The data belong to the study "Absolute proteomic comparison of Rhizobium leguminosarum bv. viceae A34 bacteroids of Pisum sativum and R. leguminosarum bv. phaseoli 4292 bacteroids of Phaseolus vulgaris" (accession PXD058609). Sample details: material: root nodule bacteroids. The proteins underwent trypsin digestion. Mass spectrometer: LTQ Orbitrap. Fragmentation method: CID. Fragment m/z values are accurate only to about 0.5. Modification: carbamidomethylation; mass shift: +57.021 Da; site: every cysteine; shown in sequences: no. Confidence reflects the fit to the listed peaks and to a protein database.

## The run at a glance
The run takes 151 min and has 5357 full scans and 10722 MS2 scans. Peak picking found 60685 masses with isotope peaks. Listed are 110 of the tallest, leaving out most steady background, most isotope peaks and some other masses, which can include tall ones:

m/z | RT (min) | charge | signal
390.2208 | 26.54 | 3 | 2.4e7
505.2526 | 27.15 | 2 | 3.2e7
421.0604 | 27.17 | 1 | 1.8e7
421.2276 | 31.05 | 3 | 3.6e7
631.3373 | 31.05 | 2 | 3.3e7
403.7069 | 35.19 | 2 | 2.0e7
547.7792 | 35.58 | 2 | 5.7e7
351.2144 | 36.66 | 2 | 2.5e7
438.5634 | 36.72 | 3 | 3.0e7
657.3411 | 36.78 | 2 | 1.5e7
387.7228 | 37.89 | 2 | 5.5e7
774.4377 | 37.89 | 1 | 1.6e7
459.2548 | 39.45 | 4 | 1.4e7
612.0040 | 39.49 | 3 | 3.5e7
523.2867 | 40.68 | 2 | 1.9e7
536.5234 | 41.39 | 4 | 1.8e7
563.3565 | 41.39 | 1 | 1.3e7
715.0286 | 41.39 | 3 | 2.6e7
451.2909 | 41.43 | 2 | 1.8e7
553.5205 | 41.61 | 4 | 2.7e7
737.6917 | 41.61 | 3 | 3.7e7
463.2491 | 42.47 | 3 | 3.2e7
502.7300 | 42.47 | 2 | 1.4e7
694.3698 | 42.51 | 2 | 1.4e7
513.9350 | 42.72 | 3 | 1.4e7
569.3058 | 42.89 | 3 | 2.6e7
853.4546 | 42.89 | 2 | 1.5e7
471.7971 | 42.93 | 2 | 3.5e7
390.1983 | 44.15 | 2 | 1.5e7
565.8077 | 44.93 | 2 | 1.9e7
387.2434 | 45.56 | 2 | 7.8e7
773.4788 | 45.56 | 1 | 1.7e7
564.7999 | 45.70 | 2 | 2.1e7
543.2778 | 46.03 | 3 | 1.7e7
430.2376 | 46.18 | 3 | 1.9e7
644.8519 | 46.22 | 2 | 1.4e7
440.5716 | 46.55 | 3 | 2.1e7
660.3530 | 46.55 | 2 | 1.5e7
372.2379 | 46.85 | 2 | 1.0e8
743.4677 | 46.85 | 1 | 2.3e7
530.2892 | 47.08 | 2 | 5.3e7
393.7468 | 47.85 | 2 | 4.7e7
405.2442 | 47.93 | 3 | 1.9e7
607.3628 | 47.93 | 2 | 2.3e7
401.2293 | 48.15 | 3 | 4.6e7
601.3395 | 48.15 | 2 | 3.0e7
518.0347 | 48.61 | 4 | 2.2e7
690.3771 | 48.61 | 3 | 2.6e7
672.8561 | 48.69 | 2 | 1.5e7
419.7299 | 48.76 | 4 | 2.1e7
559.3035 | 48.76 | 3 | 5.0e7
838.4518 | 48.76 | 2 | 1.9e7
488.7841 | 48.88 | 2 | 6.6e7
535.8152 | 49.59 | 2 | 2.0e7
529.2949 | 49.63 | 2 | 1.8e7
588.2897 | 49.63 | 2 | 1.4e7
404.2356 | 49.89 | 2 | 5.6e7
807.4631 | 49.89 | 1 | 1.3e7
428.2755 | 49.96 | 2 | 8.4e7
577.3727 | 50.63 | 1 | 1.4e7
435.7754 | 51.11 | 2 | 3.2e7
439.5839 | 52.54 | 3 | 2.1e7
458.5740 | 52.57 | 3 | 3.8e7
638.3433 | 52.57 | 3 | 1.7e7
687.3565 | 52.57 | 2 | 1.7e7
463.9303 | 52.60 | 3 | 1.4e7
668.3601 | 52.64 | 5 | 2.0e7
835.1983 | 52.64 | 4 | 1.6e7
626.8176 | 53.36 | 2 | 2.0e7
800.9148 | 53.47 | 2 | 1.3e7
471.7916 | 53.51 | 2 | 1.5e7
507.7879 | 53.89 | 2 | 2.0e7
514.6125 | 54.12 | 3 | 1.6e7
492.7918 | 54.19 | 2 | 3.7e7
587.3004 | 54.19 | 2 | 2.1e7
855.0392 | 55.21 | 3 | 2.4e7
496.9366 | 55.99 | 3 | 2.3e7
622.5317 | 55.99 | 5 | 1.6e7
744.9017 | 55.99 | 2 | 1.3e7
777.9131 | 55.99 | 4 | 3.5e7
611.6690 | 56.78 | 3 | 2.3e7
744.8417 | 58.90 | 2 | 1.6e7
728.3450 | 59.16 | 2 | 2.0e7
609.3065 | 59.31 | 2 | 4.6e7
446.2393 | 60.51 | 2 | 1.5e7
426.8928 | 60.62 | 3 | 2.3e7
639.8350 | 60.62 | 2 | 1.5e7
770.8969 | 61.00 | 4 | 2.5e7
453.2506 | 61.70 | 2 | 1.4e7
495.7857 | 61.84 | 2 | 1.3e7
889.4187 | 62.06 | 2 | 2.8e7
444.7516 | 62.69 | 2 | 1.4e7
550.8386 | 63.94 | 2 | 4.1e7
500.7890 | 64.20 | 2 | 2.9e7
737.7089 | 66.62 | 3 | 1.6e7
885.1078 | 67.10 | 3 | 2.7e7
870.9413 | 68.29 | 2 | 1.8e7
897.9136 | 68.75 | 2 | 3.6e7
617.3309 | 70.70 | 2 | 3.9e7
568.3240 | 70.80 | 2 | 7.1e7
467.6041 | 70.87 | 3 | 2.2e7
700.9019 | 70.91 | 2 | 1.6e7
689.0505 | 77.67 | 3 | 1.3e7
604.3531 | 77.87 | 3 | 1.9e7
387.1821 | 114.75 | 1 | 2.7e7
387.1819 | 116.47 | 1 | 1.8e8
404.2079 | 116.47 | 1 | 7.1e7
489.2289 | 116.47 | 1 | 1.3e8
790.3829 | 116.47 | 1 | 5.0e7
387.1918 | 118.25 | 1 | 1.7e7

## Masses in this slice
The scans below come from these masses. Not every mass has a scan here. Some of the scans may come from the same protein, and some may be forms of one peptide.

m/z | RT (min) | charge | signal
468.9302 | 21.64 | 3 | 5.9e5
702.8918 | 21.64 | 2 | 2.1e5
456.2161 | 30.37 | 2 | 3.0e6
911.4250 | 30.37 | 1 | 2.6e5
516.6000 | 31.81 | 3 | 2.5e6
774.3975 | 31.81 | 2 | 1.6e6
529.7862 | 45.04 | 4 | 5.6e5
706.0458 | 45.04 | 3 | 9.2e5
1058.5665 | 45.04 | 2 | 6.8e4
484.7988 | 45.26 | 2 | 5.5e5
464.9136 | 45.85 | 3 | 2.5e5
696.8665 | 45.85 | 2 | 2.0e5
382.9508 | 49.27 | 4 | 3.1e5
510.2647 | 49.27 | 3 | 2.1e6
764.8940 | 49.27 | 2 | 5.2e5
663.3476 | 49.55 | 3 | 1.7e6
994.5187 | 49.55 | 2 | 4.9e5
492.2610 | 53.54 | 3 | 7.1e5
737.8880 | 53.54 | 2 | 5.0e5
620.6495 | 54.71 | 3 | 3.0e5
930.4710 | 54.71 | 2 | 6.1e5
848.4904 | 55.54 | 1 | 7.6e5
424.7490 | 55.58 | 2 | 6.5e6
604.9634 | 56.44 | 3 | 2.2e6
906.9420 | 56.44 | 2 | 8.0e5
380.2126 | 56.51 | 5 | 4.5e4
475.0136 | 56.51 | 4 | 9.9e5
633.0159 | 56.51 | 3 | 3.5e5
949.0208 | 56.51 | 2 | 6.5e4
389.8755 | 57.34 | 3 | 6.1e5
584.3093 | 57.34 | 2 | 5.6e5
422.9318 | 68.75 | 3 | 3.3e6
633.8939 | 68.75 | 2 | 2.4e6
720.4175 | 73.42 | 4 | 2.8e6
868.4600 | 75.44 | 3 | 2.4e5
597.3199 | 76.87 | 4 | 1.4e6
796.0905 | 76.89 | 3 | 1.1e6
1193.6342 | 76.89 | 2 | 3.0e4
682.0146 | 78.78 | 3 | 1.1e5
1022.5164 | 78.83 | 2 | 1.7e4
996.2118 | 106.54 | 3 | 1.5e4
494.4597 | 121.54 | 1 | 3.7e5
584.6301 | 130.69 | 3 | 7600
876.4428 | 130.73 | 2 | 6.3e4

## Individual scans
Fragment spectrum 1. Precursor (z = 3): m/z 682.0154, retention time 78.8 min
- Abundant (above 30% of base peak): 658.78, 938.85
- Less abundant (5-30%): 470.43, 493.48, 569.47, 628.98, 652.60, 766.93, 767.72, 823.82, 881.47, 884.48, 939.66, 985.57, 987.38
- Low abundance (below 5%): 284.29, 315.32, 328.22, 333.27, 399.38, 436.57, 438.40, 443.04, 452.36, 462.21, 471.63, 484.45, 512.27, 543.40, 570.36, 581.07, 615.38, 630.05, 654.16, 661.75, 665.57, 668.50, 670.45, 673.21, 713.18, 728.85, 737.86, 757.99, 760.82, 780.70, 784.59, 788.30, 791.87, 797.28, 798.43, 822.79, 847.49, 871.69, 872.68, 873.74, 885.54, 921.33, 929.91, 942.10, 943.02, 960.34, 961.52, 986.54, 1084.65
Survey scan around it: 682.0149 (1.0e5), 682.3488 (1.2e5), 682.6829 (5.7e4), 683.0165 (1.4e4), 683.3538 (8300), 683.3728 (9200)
Leading candidate: APDDLYLTAVTSDLVHEGK
Chance of being right: 0.99
Identified fragments: y18+++ at 658.78, y17++ at 938.85, y14++ at 766.93, y9 at 985.57, y8 at 884.48, y15++ at 823.82, y5 at 569.47, y12++ at 628.98, y9++ at 493.48, y4 at 470.43, y8 M+1 at 885.54, b5 at 512.27, y9 M+1 at 986.54, b3 at 284.29, y3 at 333.27, y10 at 1084.65, y5 M+1 at 570.36

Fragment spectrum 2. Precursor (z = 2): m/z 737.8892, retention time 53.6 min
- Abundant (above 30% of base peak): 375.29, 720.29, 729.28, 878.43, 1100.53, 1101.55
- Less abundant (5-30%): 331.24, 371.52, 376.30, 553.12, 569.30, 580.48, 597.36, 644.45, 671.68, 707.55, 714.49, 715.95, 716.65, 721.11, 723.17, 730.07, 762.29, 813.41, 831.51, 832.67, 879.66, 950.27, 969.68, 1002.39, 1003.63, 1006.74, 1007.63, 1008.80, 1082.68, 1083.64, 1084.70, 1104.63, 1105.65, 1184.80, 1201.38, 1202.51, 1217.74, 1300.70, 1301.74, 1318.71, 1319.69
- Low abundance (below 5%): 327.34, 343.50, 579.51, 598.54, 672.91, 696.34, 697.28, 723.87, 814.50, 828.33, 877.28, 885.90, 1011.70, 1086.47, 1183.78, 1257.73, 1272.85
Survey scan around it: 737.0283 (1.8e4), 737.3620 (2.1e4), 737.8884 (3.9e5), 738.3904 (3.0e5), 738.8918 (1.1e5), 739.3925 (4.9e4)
Leading candidate: RTLPEFSPGDTVR
Chance of being right: 0.99
Identified fragments: b10 at 1100.53, precursor-H2O++ at 729.28, y3 at 375.29, b10 M+1 at 1101.55, y8 at 878.43, b5 at 597.36, b10-NH3 at 1083.64, y10 at 1104.63, y12 at 1318.71, b7 at 831.51, y10 M+1 at 1105.65, y12 M+1 at 1319.69, b12 at 1300.70, b12 M+1 at 1301.74, b7-H2O at 813.41, b10-NH3 M+1 at 1084.70, a5 at 569.30, y3 M+1 at 376.30, y6 at 644.45, b5-NH3 at 580.48, b10-H2O at 1082.68, b7 M+1 at 832.67, y11 at 1217.74, y10-H2O at 1086.47, b5 M+1 at 598.54, b5-H2O at 579.51

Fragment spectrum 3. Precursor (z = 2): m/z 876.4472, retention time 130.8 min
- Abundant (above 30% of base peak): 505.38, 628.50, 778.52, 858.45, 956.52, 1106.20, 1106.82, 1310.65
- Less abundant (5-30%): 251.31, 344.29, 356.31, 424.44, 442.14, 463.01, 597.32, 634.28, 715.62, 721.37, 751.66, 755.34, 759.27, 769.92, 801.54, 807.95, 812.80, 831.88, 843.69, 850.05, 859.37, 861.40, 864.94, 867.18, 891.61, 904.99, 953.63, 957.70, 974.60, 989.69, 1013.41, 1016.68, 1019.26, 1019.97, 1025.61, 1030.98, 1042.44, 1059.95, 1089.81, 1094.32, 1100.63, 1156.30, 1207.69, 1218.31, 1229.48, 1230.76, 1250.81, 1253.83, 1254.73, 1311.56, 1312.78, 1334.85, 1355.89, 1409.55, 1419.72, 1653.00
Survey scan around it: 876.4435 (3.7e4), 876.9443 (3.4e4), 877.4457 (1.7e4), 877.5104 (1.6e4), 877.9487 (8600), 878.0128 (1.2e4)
Leading candidate: AGLTVGFSQIGSESGWR
Chance of being right: 0.99
Identified fragments: y12 at 1310.65, y7 at 778.52, y10 at 1106.82, y4 at 505.38, b10-H2O at 956.52, b7-H2O at 628.50, y6 at 721.37, b12-H2O at 1100.63, y8 at 891.61, b13-NH3 at 1230.76, y5 at 634.28, b10 at 974.60, b14 at 1334.85, b9 at 861.40, y12 M+1 at 1311.56, y13 at 1409.55, y2-NH3 at 344.29, b10-H2O M+1 at 957.70, b5-H2O at 424.44, y15++ at 812.80, b5 at 442.14, y11 at 1253.83

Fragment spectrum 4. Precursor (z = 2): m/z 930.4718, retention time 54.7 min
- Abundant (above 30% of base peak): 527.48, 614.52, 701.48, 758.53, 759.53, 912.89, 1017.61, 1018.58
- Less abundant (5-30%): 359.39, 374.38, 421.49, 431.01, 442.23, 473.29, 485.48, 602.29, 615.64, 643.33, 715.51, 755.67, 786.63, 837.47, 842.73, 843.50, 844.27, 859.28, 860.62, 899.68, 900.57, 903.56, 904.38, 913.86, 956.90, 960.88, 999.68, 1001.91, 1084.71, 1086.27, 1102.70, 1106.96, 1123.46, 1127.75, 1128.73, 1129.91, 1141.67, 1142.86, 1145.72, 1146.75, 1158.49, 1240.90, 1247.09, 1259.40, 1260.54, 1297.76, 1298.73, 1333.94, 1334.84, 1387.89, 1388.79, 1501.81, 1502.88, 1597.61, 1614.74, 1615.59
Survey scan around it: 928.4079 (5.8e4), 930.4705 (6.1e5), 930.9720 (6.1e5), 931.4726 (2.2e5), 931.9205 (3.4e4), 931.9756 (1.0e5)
Leading candidate: CNVVELQGTTGSSPAIAR
Chance of being right: 0.99
Identified fragments: y11 at 1017.61, y8 at 758.53, y5 at 527.48, y11 M+1 at 1018.58, y6 at 614.52, y7 at 701.48, y8 M+1 at 759.53, b3 at 374.38, y12 at 1145.72, y6 M+1 at 615.64, y14 at 1387.89, y12-H2O at 1127.75, b7 at 843.50, y12 M+1 at 1146.75, b8 at 900.57, b6 at 715.51, y11-H2O at 999.68, b4 at 473.29, b10-H2O at 1084.71, y3 at 359.39, b15 at 1501.81, b10 at 1102.70, y14 M+1 at 1388.79, b5 at 602.29, b11-H2O at 1141.67, b16 M+1 at 1615.59, b15 M+1 at 1502.88, b16 at 1614.74

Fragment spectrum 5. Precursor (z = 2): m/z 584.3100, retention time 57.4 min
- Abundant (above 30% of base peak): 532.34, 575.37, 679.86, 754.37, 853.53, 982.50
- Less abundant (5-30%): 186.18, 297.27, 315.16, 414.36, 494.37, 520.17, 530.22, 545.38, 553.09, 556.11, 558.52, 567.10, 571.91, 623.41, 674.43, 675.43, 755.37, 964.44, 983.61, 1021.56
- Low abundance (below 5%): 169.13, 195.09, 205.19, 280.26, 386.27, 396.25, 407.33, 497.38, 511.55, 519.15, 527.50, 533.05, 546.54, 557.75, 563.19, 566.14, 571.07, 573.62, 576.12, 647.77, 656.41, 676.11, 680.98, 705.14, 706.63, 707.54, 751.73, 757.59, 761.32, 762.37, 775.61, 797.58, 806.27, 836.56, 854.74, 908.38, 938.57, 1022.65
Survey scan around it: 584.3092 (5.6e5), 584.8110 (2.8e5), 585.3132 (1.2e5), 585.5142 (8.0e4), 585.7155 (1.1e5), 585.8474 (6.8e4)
Leading candidate: GKEVMESFLK
Chance of being right: 0.99
Identified fragments: y8 at 982.50, y7 at 853.53, y6 at 754.37, precursor-H2O++ at 575.37, y4 at 494.37, y5 at 623.41, y8 M+1 at 983.61, b9 at 1021.56, b4 at 414.36, b3 at 315.16, b2 at 186.18, b3-H2O at 297.27, y6 M+1 at 755.37, b6 at 674.43, b5 at 545.38, b4-H2O at 396.25, b9 M+1 at 1022.65, b6-H2O at 656.41, y3 at 407.33, b7 at 761.32, b2-NH3 at 169.13, a4 at 386.27, y7-NH3 at 836.56

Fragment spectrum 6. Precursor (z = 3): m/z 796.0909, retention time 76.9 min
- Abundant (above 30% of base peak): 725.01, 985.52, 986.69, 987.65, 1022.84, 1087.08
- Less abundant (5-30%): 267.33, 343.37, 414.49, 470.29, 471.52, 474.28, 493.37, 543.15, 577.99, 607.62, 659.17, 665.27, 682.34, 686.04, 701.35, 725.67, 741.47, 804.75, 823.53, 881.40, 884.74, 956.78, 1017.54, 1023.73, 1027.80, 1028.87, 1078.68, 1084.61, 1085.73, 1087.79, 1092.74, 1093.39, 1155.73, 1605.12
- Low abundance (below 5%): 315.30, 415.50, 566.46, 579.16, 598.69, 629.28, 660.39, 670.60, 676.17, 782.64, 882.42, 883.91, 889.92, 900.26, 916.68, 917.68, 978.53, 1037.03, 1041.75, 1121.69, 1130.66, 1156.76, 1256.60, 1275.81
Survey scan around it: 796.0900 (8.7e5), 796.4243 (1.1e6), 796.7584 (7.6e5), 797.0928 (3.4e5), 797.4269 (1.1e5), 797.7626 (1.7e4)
Against scan 1, the neutral mass is about 342.23 Da heavier. Recurring here: scan 1's y4, y8, y9, y10 and y15++.
Leading candidate: TIKAPDDLYLTAVTSDLVHEGK
Chance of being right: 0.99
Identified fragments: y20+++ at 725.01, y19++ at 1022.84, y18++ at 986.69, y9 at 985.52, y8 at 884.74, y10 at 1084.61, y16++ at 881.40, b4 at 414.49, b3 at 343.37, b9 at 1017.54, y11 at 1155.73, b7 at 741.47, b19++ at 1027.80, y4 at 470.29, y15++ at 823.53, y12 at 1256.60, b10 at 1130.66, y11 M+1 at 1156.76

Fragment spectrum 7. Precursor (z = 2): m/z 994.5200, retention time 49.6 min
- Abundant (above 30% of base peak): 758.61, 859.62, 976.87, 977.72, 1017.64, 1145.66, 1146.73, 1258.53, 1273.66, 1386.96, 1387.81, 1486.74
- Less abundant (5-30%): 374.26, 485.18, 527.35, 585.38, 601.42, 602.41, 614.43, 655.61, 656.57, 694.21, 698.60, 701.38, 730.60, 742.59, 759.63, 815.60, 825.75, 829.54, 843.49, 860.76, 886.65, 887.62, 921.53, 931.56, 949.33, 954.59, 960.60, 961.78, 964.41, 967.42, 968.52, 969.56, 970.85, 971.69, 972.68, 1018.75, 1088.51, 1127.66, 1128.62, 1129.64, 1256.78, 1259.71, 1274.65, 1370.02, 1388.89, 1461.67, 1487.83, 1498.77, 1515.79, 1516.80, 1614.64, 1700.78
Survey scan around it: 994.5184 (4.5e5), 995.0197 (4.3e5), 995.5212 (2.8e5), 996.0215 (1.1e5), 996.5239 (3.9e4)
Compared with scan 4, this peptide measures about 128.10 Da heavier. The peaks in common include that scan's y5, y6, y7, y8, y11, y12 and y14. Moved by the same mass: scan 4's b4 to 601.42 (b5 here), b6 to 843.49 (b7 here), b7 to 971.69 (b8 here).
Leading candidate: KCNVVELQGTTGSSPAIAR
Chance of being right: 0.99
Identified fragments: y12 at 1145.66, y11 at 1017.64, y8 at 758.61, y14 at 1387.81, y15 at 1486.74, y9 at 859.62, y12 M+1 at 1146.73, b8 at 971.69, y12-NH3 at 1128.62, y14 M+1 at 1388.89, y6 at 614.43, y10 at 960.60, y11 M+1 at 1018.75, y5 at 527.35, b7 at 843.49, y12-H2O at 1127.66, b5 at 601.42, y15 M+1 at 1487.83, b8 M+1 at 972.68, b14 at 1461.67, y9 M+1 at 860.76, b8-NH3 at 954.59, a7 or b16++ at 815.60, y7 at 701.38, y10 M+1 at 961.78, y8 M+1 at 759.63

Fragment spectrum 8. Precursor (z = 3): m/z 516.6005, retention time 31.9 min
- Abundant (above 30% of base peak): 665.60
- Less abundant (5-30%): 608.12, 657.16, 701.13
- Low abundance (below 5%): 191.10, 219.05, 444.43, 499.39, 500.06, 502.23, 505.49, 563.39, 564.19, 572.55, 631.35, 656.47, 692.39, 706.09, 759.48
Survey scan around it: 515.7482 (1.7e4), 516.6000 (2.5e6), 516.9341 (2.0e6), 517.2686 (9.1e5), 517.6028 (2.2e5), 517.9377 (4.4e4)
Leading candidate: FADAQQKQENQIK
Chance of being right: 0.99
Identified fragments: y11++ at 665.60, y12++ or b12++ at 701.13, y10++ at 608.12, y11-NH3++ at 657.16, b2 at 219.05, a2 at 191.10

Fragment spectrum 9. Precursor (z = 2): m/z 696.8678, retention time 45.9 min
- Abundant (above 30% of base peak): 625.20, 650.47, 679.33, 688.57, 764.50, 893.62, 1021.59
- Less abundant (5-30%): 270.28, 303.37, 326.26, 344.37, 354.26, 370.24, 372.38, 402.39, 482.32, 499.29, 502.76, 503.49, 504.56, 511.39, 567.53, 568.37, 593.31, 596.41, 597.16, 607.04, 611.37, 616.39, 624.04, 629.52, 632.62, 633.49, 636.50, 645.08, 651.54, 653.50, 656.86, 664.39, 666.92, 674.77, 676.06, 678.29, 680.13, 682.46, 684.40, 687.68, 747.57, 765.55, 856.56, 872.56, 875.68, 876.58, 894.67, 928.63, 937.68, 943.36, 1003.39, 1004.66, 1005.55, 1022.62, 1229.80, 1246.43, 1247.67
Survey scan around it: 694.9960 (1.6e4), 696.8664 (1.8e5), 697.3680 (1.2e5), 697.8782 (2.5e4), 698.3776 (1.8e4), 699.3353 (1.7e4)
Leading candidate: SGGGLQENFTVRK
Chance of being right: 0.99
Identified fragments: y6 at 764.50, y7 at 893.62, y8 at 1021.59, y11++ at 625.20, y5 at 650.47, y7 M+1 at 894.67, y10++ at 596.41, y8 M+1 at 1022.62, b7 at 629.52, y6 M+1 at 765.55, y2 at 303.37, y4 at 503.49, y12++ at 653.50, y8-NH3 at 1004.66, y6-NH3 at 747.57, a5 at 344.37, b5-H2O at 354.26, b7-H2O at 611.37, y3 at 402.39, y5 M+1 at 651.54, y8++ at 511.39, y4 M+1 at 504.56, b5 at 372.38, y8-NH3 M+1 at 1005.55, b6-H2O at 482.32, b9-H2O at 872.56

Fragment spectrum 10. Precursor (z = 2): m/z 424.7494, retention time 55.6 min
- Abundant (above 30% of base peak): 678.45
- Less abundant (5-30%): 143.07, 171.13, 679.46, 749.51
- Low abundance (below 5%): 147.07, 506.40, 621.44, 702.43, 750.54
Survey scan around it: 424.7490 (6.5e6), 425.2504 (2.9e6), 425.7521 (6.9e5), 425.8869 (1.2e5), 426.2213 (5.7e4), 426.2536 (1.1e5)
Leading candidate: VAGDFLVK
Chance of being right: 0.99
Identified fragments: y6 at 678.45, y7 at 749.51, b2 at 171.13, y6 M+1 at 679.46, a2 at 143.07, y7 M+1 at 750.54, b7 at 702.43, y4 at 506.40, y5 at 621.44, y1 at 147.07

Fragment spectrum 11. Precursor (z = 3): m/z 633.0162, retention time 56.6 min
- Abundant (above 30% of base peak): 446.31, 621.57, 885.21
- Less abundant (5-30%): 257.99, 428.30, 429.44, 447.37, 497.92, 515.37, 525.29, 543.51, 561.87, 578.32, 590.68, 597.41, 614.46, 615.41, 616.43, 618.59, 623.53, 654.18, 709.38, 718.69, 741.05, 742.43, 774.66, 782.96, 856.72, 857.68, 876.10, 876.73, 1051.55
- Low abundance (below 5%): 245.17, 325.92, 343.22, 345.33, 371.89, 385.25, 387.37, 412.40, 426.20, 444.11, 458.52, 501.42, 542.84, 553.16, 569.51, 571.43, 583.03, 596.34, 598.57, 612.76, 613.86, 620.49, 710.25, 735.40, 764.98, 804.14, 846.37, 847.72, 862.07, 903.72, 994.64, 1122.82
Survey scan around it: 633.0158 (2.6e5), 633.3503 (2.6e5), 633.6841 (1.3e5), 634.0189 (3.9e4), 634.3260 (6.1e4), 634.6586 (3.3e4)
Leading candidate: KGFEEALAGHDNLKIVR
Chance of being right: 0.99
Identified fragments: y16++ at 885.21, y6 at 742.43, y15++ at 856.72, y13++ at 718.69, y11++ at 618.59, y8++ at 497.92, y12++ at 654.18, y10++ at 561.87, y14++ at 782.96, y4 at 515.37, b11++ at 578.32, y9 at 1051.55, b16++ at 862.07, y10 at 1122.82, b8 at 846.37, y3 at 387.37, y8 at 994.64

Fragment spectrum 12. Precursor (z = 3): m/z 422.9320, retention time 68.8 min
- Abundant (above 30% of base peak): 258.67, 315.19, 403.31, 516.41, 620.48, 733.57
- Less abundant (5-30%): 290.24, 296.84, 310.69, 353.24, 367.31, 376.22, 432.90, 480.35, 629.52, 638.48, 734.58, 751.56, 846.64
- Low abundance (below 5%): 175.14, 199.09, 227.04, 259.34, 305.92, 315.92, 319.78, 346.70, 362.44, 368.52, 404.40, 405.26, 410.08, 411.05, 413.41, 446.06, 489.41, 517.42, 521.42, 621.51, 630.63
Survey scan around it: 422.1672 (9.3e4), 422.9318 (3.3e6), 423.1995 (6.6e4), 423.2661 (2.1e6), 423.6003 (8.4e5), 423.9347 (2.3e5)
Leading candidate: EAKIPVILLDR
Chance of being right: 0.99
Identified fragments: y3 at 403.31, y4 at 516.41, b7-H2O at 733.57, b6-H2O at 620.48, y5++ at 315.19, y4++ at 258.67, b7-H2O++ at 367.31, y2 at 290.24, y5 at 629.52, b9-H2O++ at 480.35, b6 at 638.48, b6-H2O++ at 310.69, b7 at 751.56, b8-H2O at 846.64, b7++ at 376.22, b8++ at 432.90, b7-H2O M+1 at 734.58, y4 M+1 at 517.42, b5-H2O at 521.42, b6-H2O M+1 at 621.51, b9++ at 489.41, y1 at 175.14, b6++ at 319.78, y5 M+1 at 630.63

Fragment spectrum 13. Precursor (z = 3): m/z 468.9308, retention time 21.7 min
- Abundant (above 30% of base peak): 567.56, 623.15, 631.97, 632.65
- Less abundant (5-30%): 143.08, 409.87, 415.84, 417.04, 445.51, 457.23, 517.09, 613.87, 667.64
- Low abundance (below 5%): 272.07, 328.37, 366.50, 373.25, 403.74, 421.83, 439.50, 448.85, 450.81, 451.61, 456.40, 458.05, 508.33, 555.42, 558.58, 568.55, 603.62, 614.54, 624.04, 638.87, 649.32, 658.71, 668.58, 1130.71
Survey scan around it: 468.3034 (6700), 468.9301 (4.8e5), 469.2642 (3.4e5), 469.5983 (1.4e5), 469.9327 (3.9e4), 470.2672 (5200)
Leading candidate: AAETTVTKEQAKK
Chance of being right: 0.99
Identified fragments: y11++ at 631.97, y10++ at 567.56, y12++ at 667.64, y9++ at 517.09, y11-H2O+++ at 415.84, b2 at 143.08, y12+++ at 445.51, b3 at 272.07, y11+++ at 421.83

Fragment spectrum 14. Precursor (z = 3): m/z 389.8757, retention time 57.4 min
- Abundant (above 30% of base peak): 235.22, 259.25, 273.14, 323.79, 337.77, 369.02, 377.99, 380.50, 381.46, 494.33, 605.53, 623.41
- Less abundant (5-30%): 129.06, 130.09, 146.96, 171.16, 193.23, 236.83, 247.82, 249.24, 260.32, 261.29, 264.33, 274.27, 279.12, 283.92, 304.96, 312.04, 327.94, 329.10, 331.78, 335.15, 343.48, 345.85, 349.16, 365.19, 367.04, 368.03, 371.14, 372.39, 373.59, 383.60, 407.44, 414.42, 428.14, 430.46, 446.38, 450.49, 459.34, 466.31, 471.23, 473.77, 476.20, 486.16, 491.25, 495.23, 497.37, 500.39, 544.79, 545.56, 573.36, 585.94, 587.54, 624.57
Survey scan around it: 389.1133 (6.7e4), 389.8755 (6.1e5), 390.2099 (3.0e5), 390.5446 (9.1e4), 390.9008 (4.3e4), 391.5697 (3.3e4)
The same neutral mass as scan 5, in a different charge state and at about the same time. The peaks in common include that scan's b4, b5, y3, y4 and y5.
Leading candidate: GKEVMESFLK
Chance of being right: 0.99
Identified fragments: y5 at 623.41, b5++ at 273.14, y6++ at 377.99, y4 at 494.33, b7++ at 381.46, b6++ at 337.77, b4 at 414.42, y3 at 407.44, b5 at 545.56, y5 M+1 at 624.57, y4 M+1 at 495.23

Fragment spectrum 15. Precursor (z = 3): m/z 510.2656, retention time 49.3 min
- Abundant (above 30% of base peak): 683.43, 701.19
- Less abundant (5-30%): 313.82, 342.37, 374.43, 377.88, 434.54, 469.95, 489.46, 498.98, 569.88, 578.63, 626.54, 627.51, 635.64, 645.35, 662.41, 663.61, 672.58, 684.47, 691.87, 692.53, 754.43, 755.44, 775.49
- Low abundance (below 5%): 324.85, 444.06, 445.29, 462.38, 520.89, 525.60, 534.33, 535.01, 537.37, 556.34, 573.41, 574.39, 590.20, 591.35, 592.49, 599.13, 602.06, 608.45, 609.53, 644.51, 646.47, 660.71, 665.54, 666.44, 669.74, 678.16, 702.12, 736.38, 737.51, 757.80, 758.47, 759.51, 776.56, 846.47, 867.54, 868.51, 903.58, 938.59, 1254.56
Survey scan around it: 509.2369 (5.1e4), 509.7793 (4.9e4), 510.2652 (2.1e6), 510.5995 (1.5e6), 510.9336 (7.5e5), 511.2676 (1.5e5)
Compared with scan 11, the neutral mass is about 368.25 Da lighter. Shared peaks include that scan's b8 and b11++. Moved by the same mass, divided by the ion's charge: scan 11's y6 to 374.43 (y3 here), y9 to 683.43 (y6 here), y10 to 754.43 (y7 here), y10++ to 377.88 (y7++ here), y11++ to 434.54 (y8++ here).
Leading candidate: KGFEEALAGHDNLK
Chance of being right: 0.99
Identified fragments: y13++ at 701.19, y6 at 683.43, y7 at 754.43, y7++ at 377.88, b6 at 662.41, y5 or b12-H2O++ at 626.54, y12++ at 672.58, y9++ at 469.95, b7 at 775.49, y5++ or y9+++ at 313.82, y6++ at 342.37, b13++ or y13-H2O++ at 691.87, b12++ at 635.64, b11++ at 578.63, b6-NH3 at 645.35, y4 at 489.46, y3 at 374.43, y7 M+1 at 755.44, y6 M+1 at 684.47, y8++ at 434.54, b6 M+1 at 663.61, b7-NH3 at 758.47, b7 M+1 at 776.56, y10++ at 534.33, b5-NH3 at 574.39, y11++ at 599.13, y8 at 867.54, b8 at 846.47, b4-NH3 at 445.29, b6-NH3 M+1 at 646.47, b9 at 903.58, b7-NH3 M+1 at 759.51, y8 M+1 at 868.51, y9 at 938.59

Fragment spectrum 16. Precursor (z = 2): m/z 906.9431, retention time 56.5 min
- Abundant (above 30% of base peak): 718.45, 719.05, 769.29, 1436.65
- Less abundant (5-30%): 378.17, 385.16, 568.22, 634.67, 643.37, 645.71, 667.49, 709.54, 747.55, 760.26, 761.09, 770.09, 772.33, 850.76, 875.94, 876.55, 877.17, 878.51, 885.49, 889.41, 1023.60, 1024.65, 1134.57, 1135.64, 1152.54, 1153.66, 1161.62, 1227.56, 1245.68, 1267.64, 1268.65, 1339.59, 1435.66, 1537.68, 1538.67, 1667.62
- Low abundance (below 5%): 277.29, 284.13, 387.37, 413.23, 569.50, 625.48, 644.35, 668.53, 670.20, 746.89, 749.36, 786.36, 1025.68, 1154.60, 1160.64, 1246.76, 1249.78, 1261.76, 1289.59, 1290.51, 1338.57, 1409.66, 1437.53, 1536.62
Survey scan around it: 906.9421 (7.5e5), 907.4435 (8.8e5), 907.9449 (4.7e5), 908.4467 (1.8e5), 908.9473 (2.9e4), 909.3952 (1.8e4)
Leading candidate: LYTPADEPMKVYEEK
Chance of being right: 0.99
Identified fragments: y13++ or b13++ at 769.29, y12++ at 718.45, y8 at 1023.60, y12 at 1435.66, y4 at 568.22, y8 M+1 at 1024.65, y9 at 1152.54, b13 at 1537.68, b13 M+1 at 1538.67, y9-H2O at 1134.57, b6-H2O at 643.37, b7-H2O at 772.33, y10 at 1267.64, b11 at 1245.68, b3 at 378.17, b11-H2O at 1227.56, y11 at 1338.57, b11 M+1 at 1246.76, y13 at 1536.62, b6-H2O M+1 at 644.35

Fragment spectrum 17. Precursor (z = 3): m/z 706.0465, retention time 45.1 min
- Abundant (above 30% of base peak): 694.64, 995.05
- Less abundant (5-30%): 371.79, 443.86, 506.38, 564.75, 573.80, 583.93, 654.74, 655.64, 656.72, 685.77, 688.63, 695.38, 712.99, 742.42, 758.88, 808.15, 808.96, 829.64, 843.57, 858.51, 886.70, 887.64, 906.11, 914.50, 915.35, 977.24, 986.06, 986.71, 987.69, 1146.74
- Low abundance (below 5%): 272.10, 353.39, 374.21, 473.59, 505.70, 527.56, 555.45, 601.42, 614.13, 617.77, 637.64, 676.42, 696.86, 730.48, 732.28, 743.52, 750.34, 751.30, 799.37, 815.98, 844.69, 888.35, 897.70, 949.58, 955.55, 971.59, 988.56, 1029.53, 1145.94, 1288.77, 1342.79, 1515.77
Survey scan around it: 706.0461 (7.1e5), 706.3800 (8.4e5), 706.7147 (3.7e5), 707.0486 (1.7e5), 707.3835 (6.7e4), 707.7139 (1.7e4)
Relative to scan 7, the neutral mass is about 128.09 Da heavier. The peaks in common include scan 7's b5, b7 and b8. Shifted by that mass: scan 7's y5 to 655.64 (y6 here), y7 to 829.64 (y8 here), y8 to 886.70 (y9 here), y11 to 1145.94 (y12 here).
Leading candidate: KCNVVELQGTTGSSPAIARK
Chance of being right: 0.99
Identified fragments: y6 at 655.64, y9 at 886.70, y12++ at 573.80, y6 M+1 at 656.72, y9 M+1 at 887.64, y8 at 829.64, y18++ at 914.50, y16++ at 808.15, b7 at 843.57, b5 at 601.42, b6 at 730.48, y12 at 1145.94, b8 at 971.59

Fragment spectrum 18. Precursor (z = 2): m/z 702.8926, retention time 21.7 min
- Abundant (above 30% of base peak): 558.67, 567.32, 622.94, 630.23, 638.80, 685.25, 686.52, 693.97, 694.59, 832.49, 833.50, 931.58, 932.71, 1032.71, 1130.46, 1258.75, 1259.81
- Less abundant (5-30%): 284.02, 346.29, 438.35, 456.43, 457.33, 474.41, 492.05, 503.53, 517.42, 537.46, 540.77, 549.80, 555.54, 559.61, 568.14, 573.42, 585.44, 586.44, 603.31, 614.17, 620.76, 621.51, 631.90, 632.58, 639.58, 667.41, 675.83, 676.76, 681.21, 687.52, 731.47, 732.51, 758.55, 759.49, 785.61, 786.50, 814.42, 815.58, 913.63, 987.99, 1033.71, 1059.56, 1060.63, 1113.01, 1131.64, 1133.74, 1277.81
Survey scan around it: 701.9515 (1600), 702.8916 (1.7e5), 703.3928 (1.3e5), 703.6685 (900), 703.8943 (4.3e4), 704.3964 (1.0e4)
Same neutral mass as scan 13, at another charge and at about the same time. The peaks in common include that scan's y10++, y11++ and y12++.
Leading candidate: AAETTVTKEQAKK
Chance of being right: 0.99
Identified fragments: y7 at 832.49, precursor-H2O++ at 693.97, y8 at 931.58, y10++ at 567.32, b11 at 1130.46, b12 at 1258.75, y9 at 1032.71, y7 M+1 at 833.50, y8 M+1 at 932.71, b12 M+1 at 1259.81, b10 at 1059.56, b9-H2O or y8-H2O at 913.63, b11 M+1 at 1131.64, y5 at 603.31, y5-H2O at 585.44, y6 at 731.47, y4 at 474.41, y9 M+1 at 1033.71, y10 at 1133.74, y12++ at 667.41, y7-NH3 at 815.58, y7-H2O at 814.42, y3 at 346.29, y11++ at 631.90, b10 M+1 at 1060.63, y6 M+1 at 732.51, b6 at 573.42

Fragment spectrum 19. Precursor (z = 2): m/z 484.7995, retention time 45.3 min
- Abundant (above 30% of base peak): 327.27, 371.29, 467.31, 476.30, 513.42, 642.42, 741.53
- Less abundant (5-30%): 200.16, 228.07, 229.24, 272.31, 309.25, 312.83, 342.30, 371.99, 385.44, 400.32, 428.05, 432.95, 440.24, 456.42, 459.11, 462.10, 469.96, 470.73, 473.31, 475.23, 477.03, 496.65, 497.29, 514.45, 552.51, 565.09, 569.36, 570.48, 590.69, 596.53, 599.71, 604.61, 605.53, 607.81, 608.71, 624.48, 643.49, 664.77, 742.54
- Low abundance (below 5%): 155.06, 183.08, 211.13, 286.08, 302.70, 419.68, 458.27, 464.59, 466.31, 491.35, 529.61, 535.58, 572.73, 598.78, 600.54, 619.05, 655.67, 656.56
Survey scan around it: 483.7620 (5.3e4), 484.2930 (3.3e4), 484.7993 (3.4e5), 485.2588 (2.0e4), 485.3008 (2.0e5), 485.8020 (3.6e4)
Leading candidate: VQVEIPKR
Chance of being right: 0.95
Identified fragments: y5 at 642.42, y6 at 741.53, y6++ at 371.29, y4 at 513.42, b3 at 327.27, a2 at 200.16, y3 at 400.32, b2 at 228.07, y6 M+1 at 742.54, y5 M+1 at 643.49, b4 at 456.42, y5-H2O at 624.48, y4 M+1 at 514.45, b5 at 569.36, b3-H2O at 309.25, b2-NH3 at 211.13

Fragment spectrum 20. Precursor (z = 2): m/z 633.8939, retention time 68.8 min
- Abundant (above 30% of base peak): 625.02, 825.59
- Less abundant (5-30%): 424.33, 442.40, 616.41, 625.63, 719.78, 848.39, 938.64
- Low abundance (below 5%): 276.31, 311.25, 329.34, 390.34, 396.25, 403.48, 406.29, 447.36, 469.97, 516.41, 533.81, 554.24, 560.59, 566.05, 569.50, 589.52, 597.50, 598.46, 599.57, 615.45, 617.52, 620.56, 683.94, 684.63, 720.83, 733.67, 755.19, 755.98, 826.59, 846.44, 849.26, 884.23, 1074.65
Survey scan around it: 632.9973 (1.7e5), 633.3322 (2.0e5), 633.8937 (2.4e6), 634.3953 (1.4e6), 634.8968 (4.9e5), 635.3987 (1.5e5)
Leading candidate: EAKIPVILLDR
Chance of being right: 0.99
Identified fragments: precursor-H2O++ at 625.02, y7 at 825.59, b4-H2O at 424.33, b4 at 442.40, y8 at 938.64, y10++ at 569.50, y7 M+1 at 826.59, b10-H2O at 1074.65, y4 at 516.41, b3-H2O at 311.25, b7-H2O at 733.67

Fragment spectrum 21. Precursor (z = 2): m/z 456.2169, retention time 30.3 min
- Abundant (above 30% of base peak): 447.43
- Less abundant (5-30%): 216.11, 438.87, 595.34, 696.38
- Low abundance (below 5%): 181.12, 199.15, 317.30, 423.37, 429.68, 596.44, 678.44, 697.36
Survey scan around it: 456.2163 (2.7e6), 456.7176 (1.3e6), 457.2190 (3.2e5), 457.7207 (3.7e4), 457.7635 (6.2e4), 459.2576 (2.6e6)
Leading candidate: SQTGDFTR
Chance of being right: 0.90
Identified fragments: precursor-H2O++ at 447.43, y6 at 696.38, b2 at 216.11, y5 at 595.34, y6 M+1 at 697.36, y6-H2O at 678.44, b2-NH3 at 199.15, y3 at 423.37, y5 M+1 at 596.44

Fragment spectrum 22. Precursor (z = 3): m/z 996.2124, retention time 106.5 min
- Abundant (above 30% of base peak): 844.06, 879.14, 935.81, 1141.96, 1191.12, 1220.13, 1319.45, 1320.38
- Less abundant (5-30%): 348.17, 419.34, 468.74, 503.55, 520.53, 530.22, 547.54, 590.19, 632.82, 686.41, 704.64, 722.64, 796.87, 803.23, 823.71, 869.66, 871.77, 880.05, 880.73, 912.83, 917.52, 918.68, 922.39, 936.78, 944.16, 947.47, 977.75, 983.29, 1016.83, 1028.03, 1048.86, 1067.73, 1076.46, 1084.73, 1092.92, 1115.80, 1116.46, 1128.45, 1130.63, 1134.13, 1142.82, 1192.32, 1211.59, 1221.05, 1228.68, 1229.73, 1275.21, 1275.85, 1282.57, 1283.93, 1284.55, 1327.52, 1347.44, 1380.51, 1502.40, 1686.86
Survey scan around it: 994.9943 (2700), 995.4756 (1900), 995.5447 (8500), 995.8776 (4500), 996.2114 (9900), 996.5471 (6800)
Leading candidate: SFIAQGVDAILIAPVVETGWDDVLKEAK picked at isotope +2
Chance of being right: 0.90
Identified fragments: y21++ at 1141.96, y25++ at 1319.45, y17++ at 935.81, y23++ at 1220.13, y22++ at 1191.12, y16++ at 879.14, y19++ at 1048.86, b12 at 1228.68, b11 at 1115.80, y8 at 917.52, b12 M+1 at 1229.73, y24++ at 1283.93, y18-H2O++ at 983.29, b18++ at 912.83, b3 at 348.17, b12-NH3 at 1211.59, y8 M+1 at 918.68, b7-NH3 at 686.41, b4 at 419.34, b5 at 547.54

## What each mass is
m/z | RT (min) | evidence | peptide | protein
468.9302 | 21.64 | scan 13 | AAETTVTKEQAKK | ytfQ
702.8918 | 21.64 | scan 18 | AAETTVTKEQAKK | ytfQ
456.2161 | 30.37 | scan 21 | SQTGDFTR | ytfQ
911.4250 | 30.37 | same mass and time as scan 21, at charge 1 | SQTGDFTR | ytfQ
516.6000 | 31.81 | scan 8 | FADAQQKQENQIK | ytfQ
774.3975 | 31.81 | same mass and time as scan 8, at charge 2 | FADAQQKQENQIK | ytfQ
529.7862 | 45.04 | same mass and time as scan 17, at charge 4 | KCNVVELQGTTGSSPAIARK | ytfQ
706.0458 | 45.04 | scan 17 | KCNVVELQGTTGSSPAIARK | ytfQ
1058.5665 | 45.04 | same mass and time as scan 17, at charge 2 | KCNVVELQGTTGSSPAIARK | ytfQ
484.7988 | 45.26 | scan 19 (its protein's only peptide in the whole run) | VQVEIPKR | Uncharacterized protein (V7CQZ2) (rests on one peptide)
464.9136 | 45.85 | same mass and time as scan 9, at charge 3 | SGGGLQENFTVRK | rplS
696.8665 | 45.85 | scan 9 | SGGGLQENFTVRK | rplS
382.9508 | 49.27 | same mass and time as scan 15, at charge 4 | KGFEEALAGHDNLK | ytfQ
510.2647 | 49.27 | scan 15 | KGFEEALAGHDNLK | ytfQ
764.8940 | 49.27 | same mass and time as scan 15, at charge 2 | KGFEEALAGHDNLK | ytfQ
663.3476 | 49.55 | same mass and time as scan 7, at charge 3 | KCNVVELQGTTGSSPAIAR | ytfQ
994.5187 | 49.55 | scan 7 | KCNVVELQGTTGSSPAIAR | ytfQ
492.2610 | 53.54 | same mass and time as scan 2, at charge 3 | RTLPEFSPGDTVR | rplS
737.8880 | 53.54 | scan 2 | RTLPEFSPGDTVR | rplS
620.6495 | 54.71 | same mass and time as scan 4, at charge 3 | CNVVELQGTTGSSPAIAR | ytfQ
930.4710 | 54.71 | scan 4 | CNVVELQGTTGSSPAIAR | ytfQ
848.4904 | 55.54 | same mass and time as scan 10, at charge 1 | VAGDFLVK | ytfQ
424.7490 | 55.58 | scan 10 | VAGDFLVK | ytfQ
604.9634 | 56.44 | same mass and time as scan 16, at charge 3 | LYTPADEPMKVYEEK | ytfQ
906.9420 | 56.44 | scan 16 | LYTPADEPMKVYEEK | ytfQ
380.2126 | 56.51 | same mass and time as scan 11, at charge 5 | KGFEEALAGHDNLKIVR | ytfQ
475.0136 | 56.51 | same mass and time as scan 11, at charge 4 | KGFEEALAGHDNLKIVR | ytfQ
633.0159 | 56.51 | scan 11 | KGFEEALAGHDNLKIVR | ytfQ
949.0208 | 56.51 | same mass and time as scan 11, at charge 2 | KGFEEALAGHDNLKIVR | ytfQ
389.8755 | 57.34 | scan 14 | GKEVMESFLK | ytfQ
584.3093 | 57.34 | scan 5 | GKEVMESFLK | ytfQ
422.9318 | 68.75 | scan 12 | EAKIPVILLDR | ytfQ
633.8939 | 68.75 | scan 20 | EAKIPVILLDR | ytfQ
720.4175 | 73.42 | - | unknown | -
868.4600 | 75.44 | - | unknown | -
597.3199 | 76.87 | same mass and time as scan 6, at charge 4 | TIKAPDDLYLTAVTSDLVHEGK | ytfQ
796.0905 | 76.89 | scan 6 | TIKAPDDLYLTAVTSDLVHEGK | ytfQ
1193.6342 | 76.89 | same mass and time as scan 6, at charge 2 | TIKAPDDLYLTAVTSDLVHEGK | ytfQ
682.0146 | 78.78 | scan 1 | APDDLYLTAVTSDLVHEGK | ytfQ
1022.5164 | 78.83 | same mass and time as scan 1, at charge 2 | APDDLYLTAVTSDLVHEGK | ytfQ
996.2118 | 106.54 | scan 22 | SFIAQGVDAILIAPVVETGWDDVLKEAK picked at isotope +2 | ytfQ
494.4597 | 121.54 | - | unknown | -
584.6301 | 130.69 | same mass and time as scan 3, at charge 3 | AGLTVGFSQIGSESGWR | ytfQ
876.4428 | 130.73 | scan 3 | AGLTVGFSQIGSESGWR | ytfQ

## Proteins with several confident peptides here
- Scans 1, 3, 4, 5, 6, 7, 8, 10, 11, 12, 13, 14, 15, 16, 17, 18, 20, 21 and 22: 16 peptides of Putative sugar transporter subunit: periplasmic-binding component of ABC superfamily (ytfQ, A0A2K9Z274). These scans cover residues 24-53, 60-72, 76-144, 150-194, 197-206 and 301-315 of its 320 residues.
- Scans 2 and 9: 2 peptides of Large ribosomal subunit protein bL19 (rplS, A0A3S3YBQ9). These scans cover residues 19-31 and 55-67 of its 184 residues.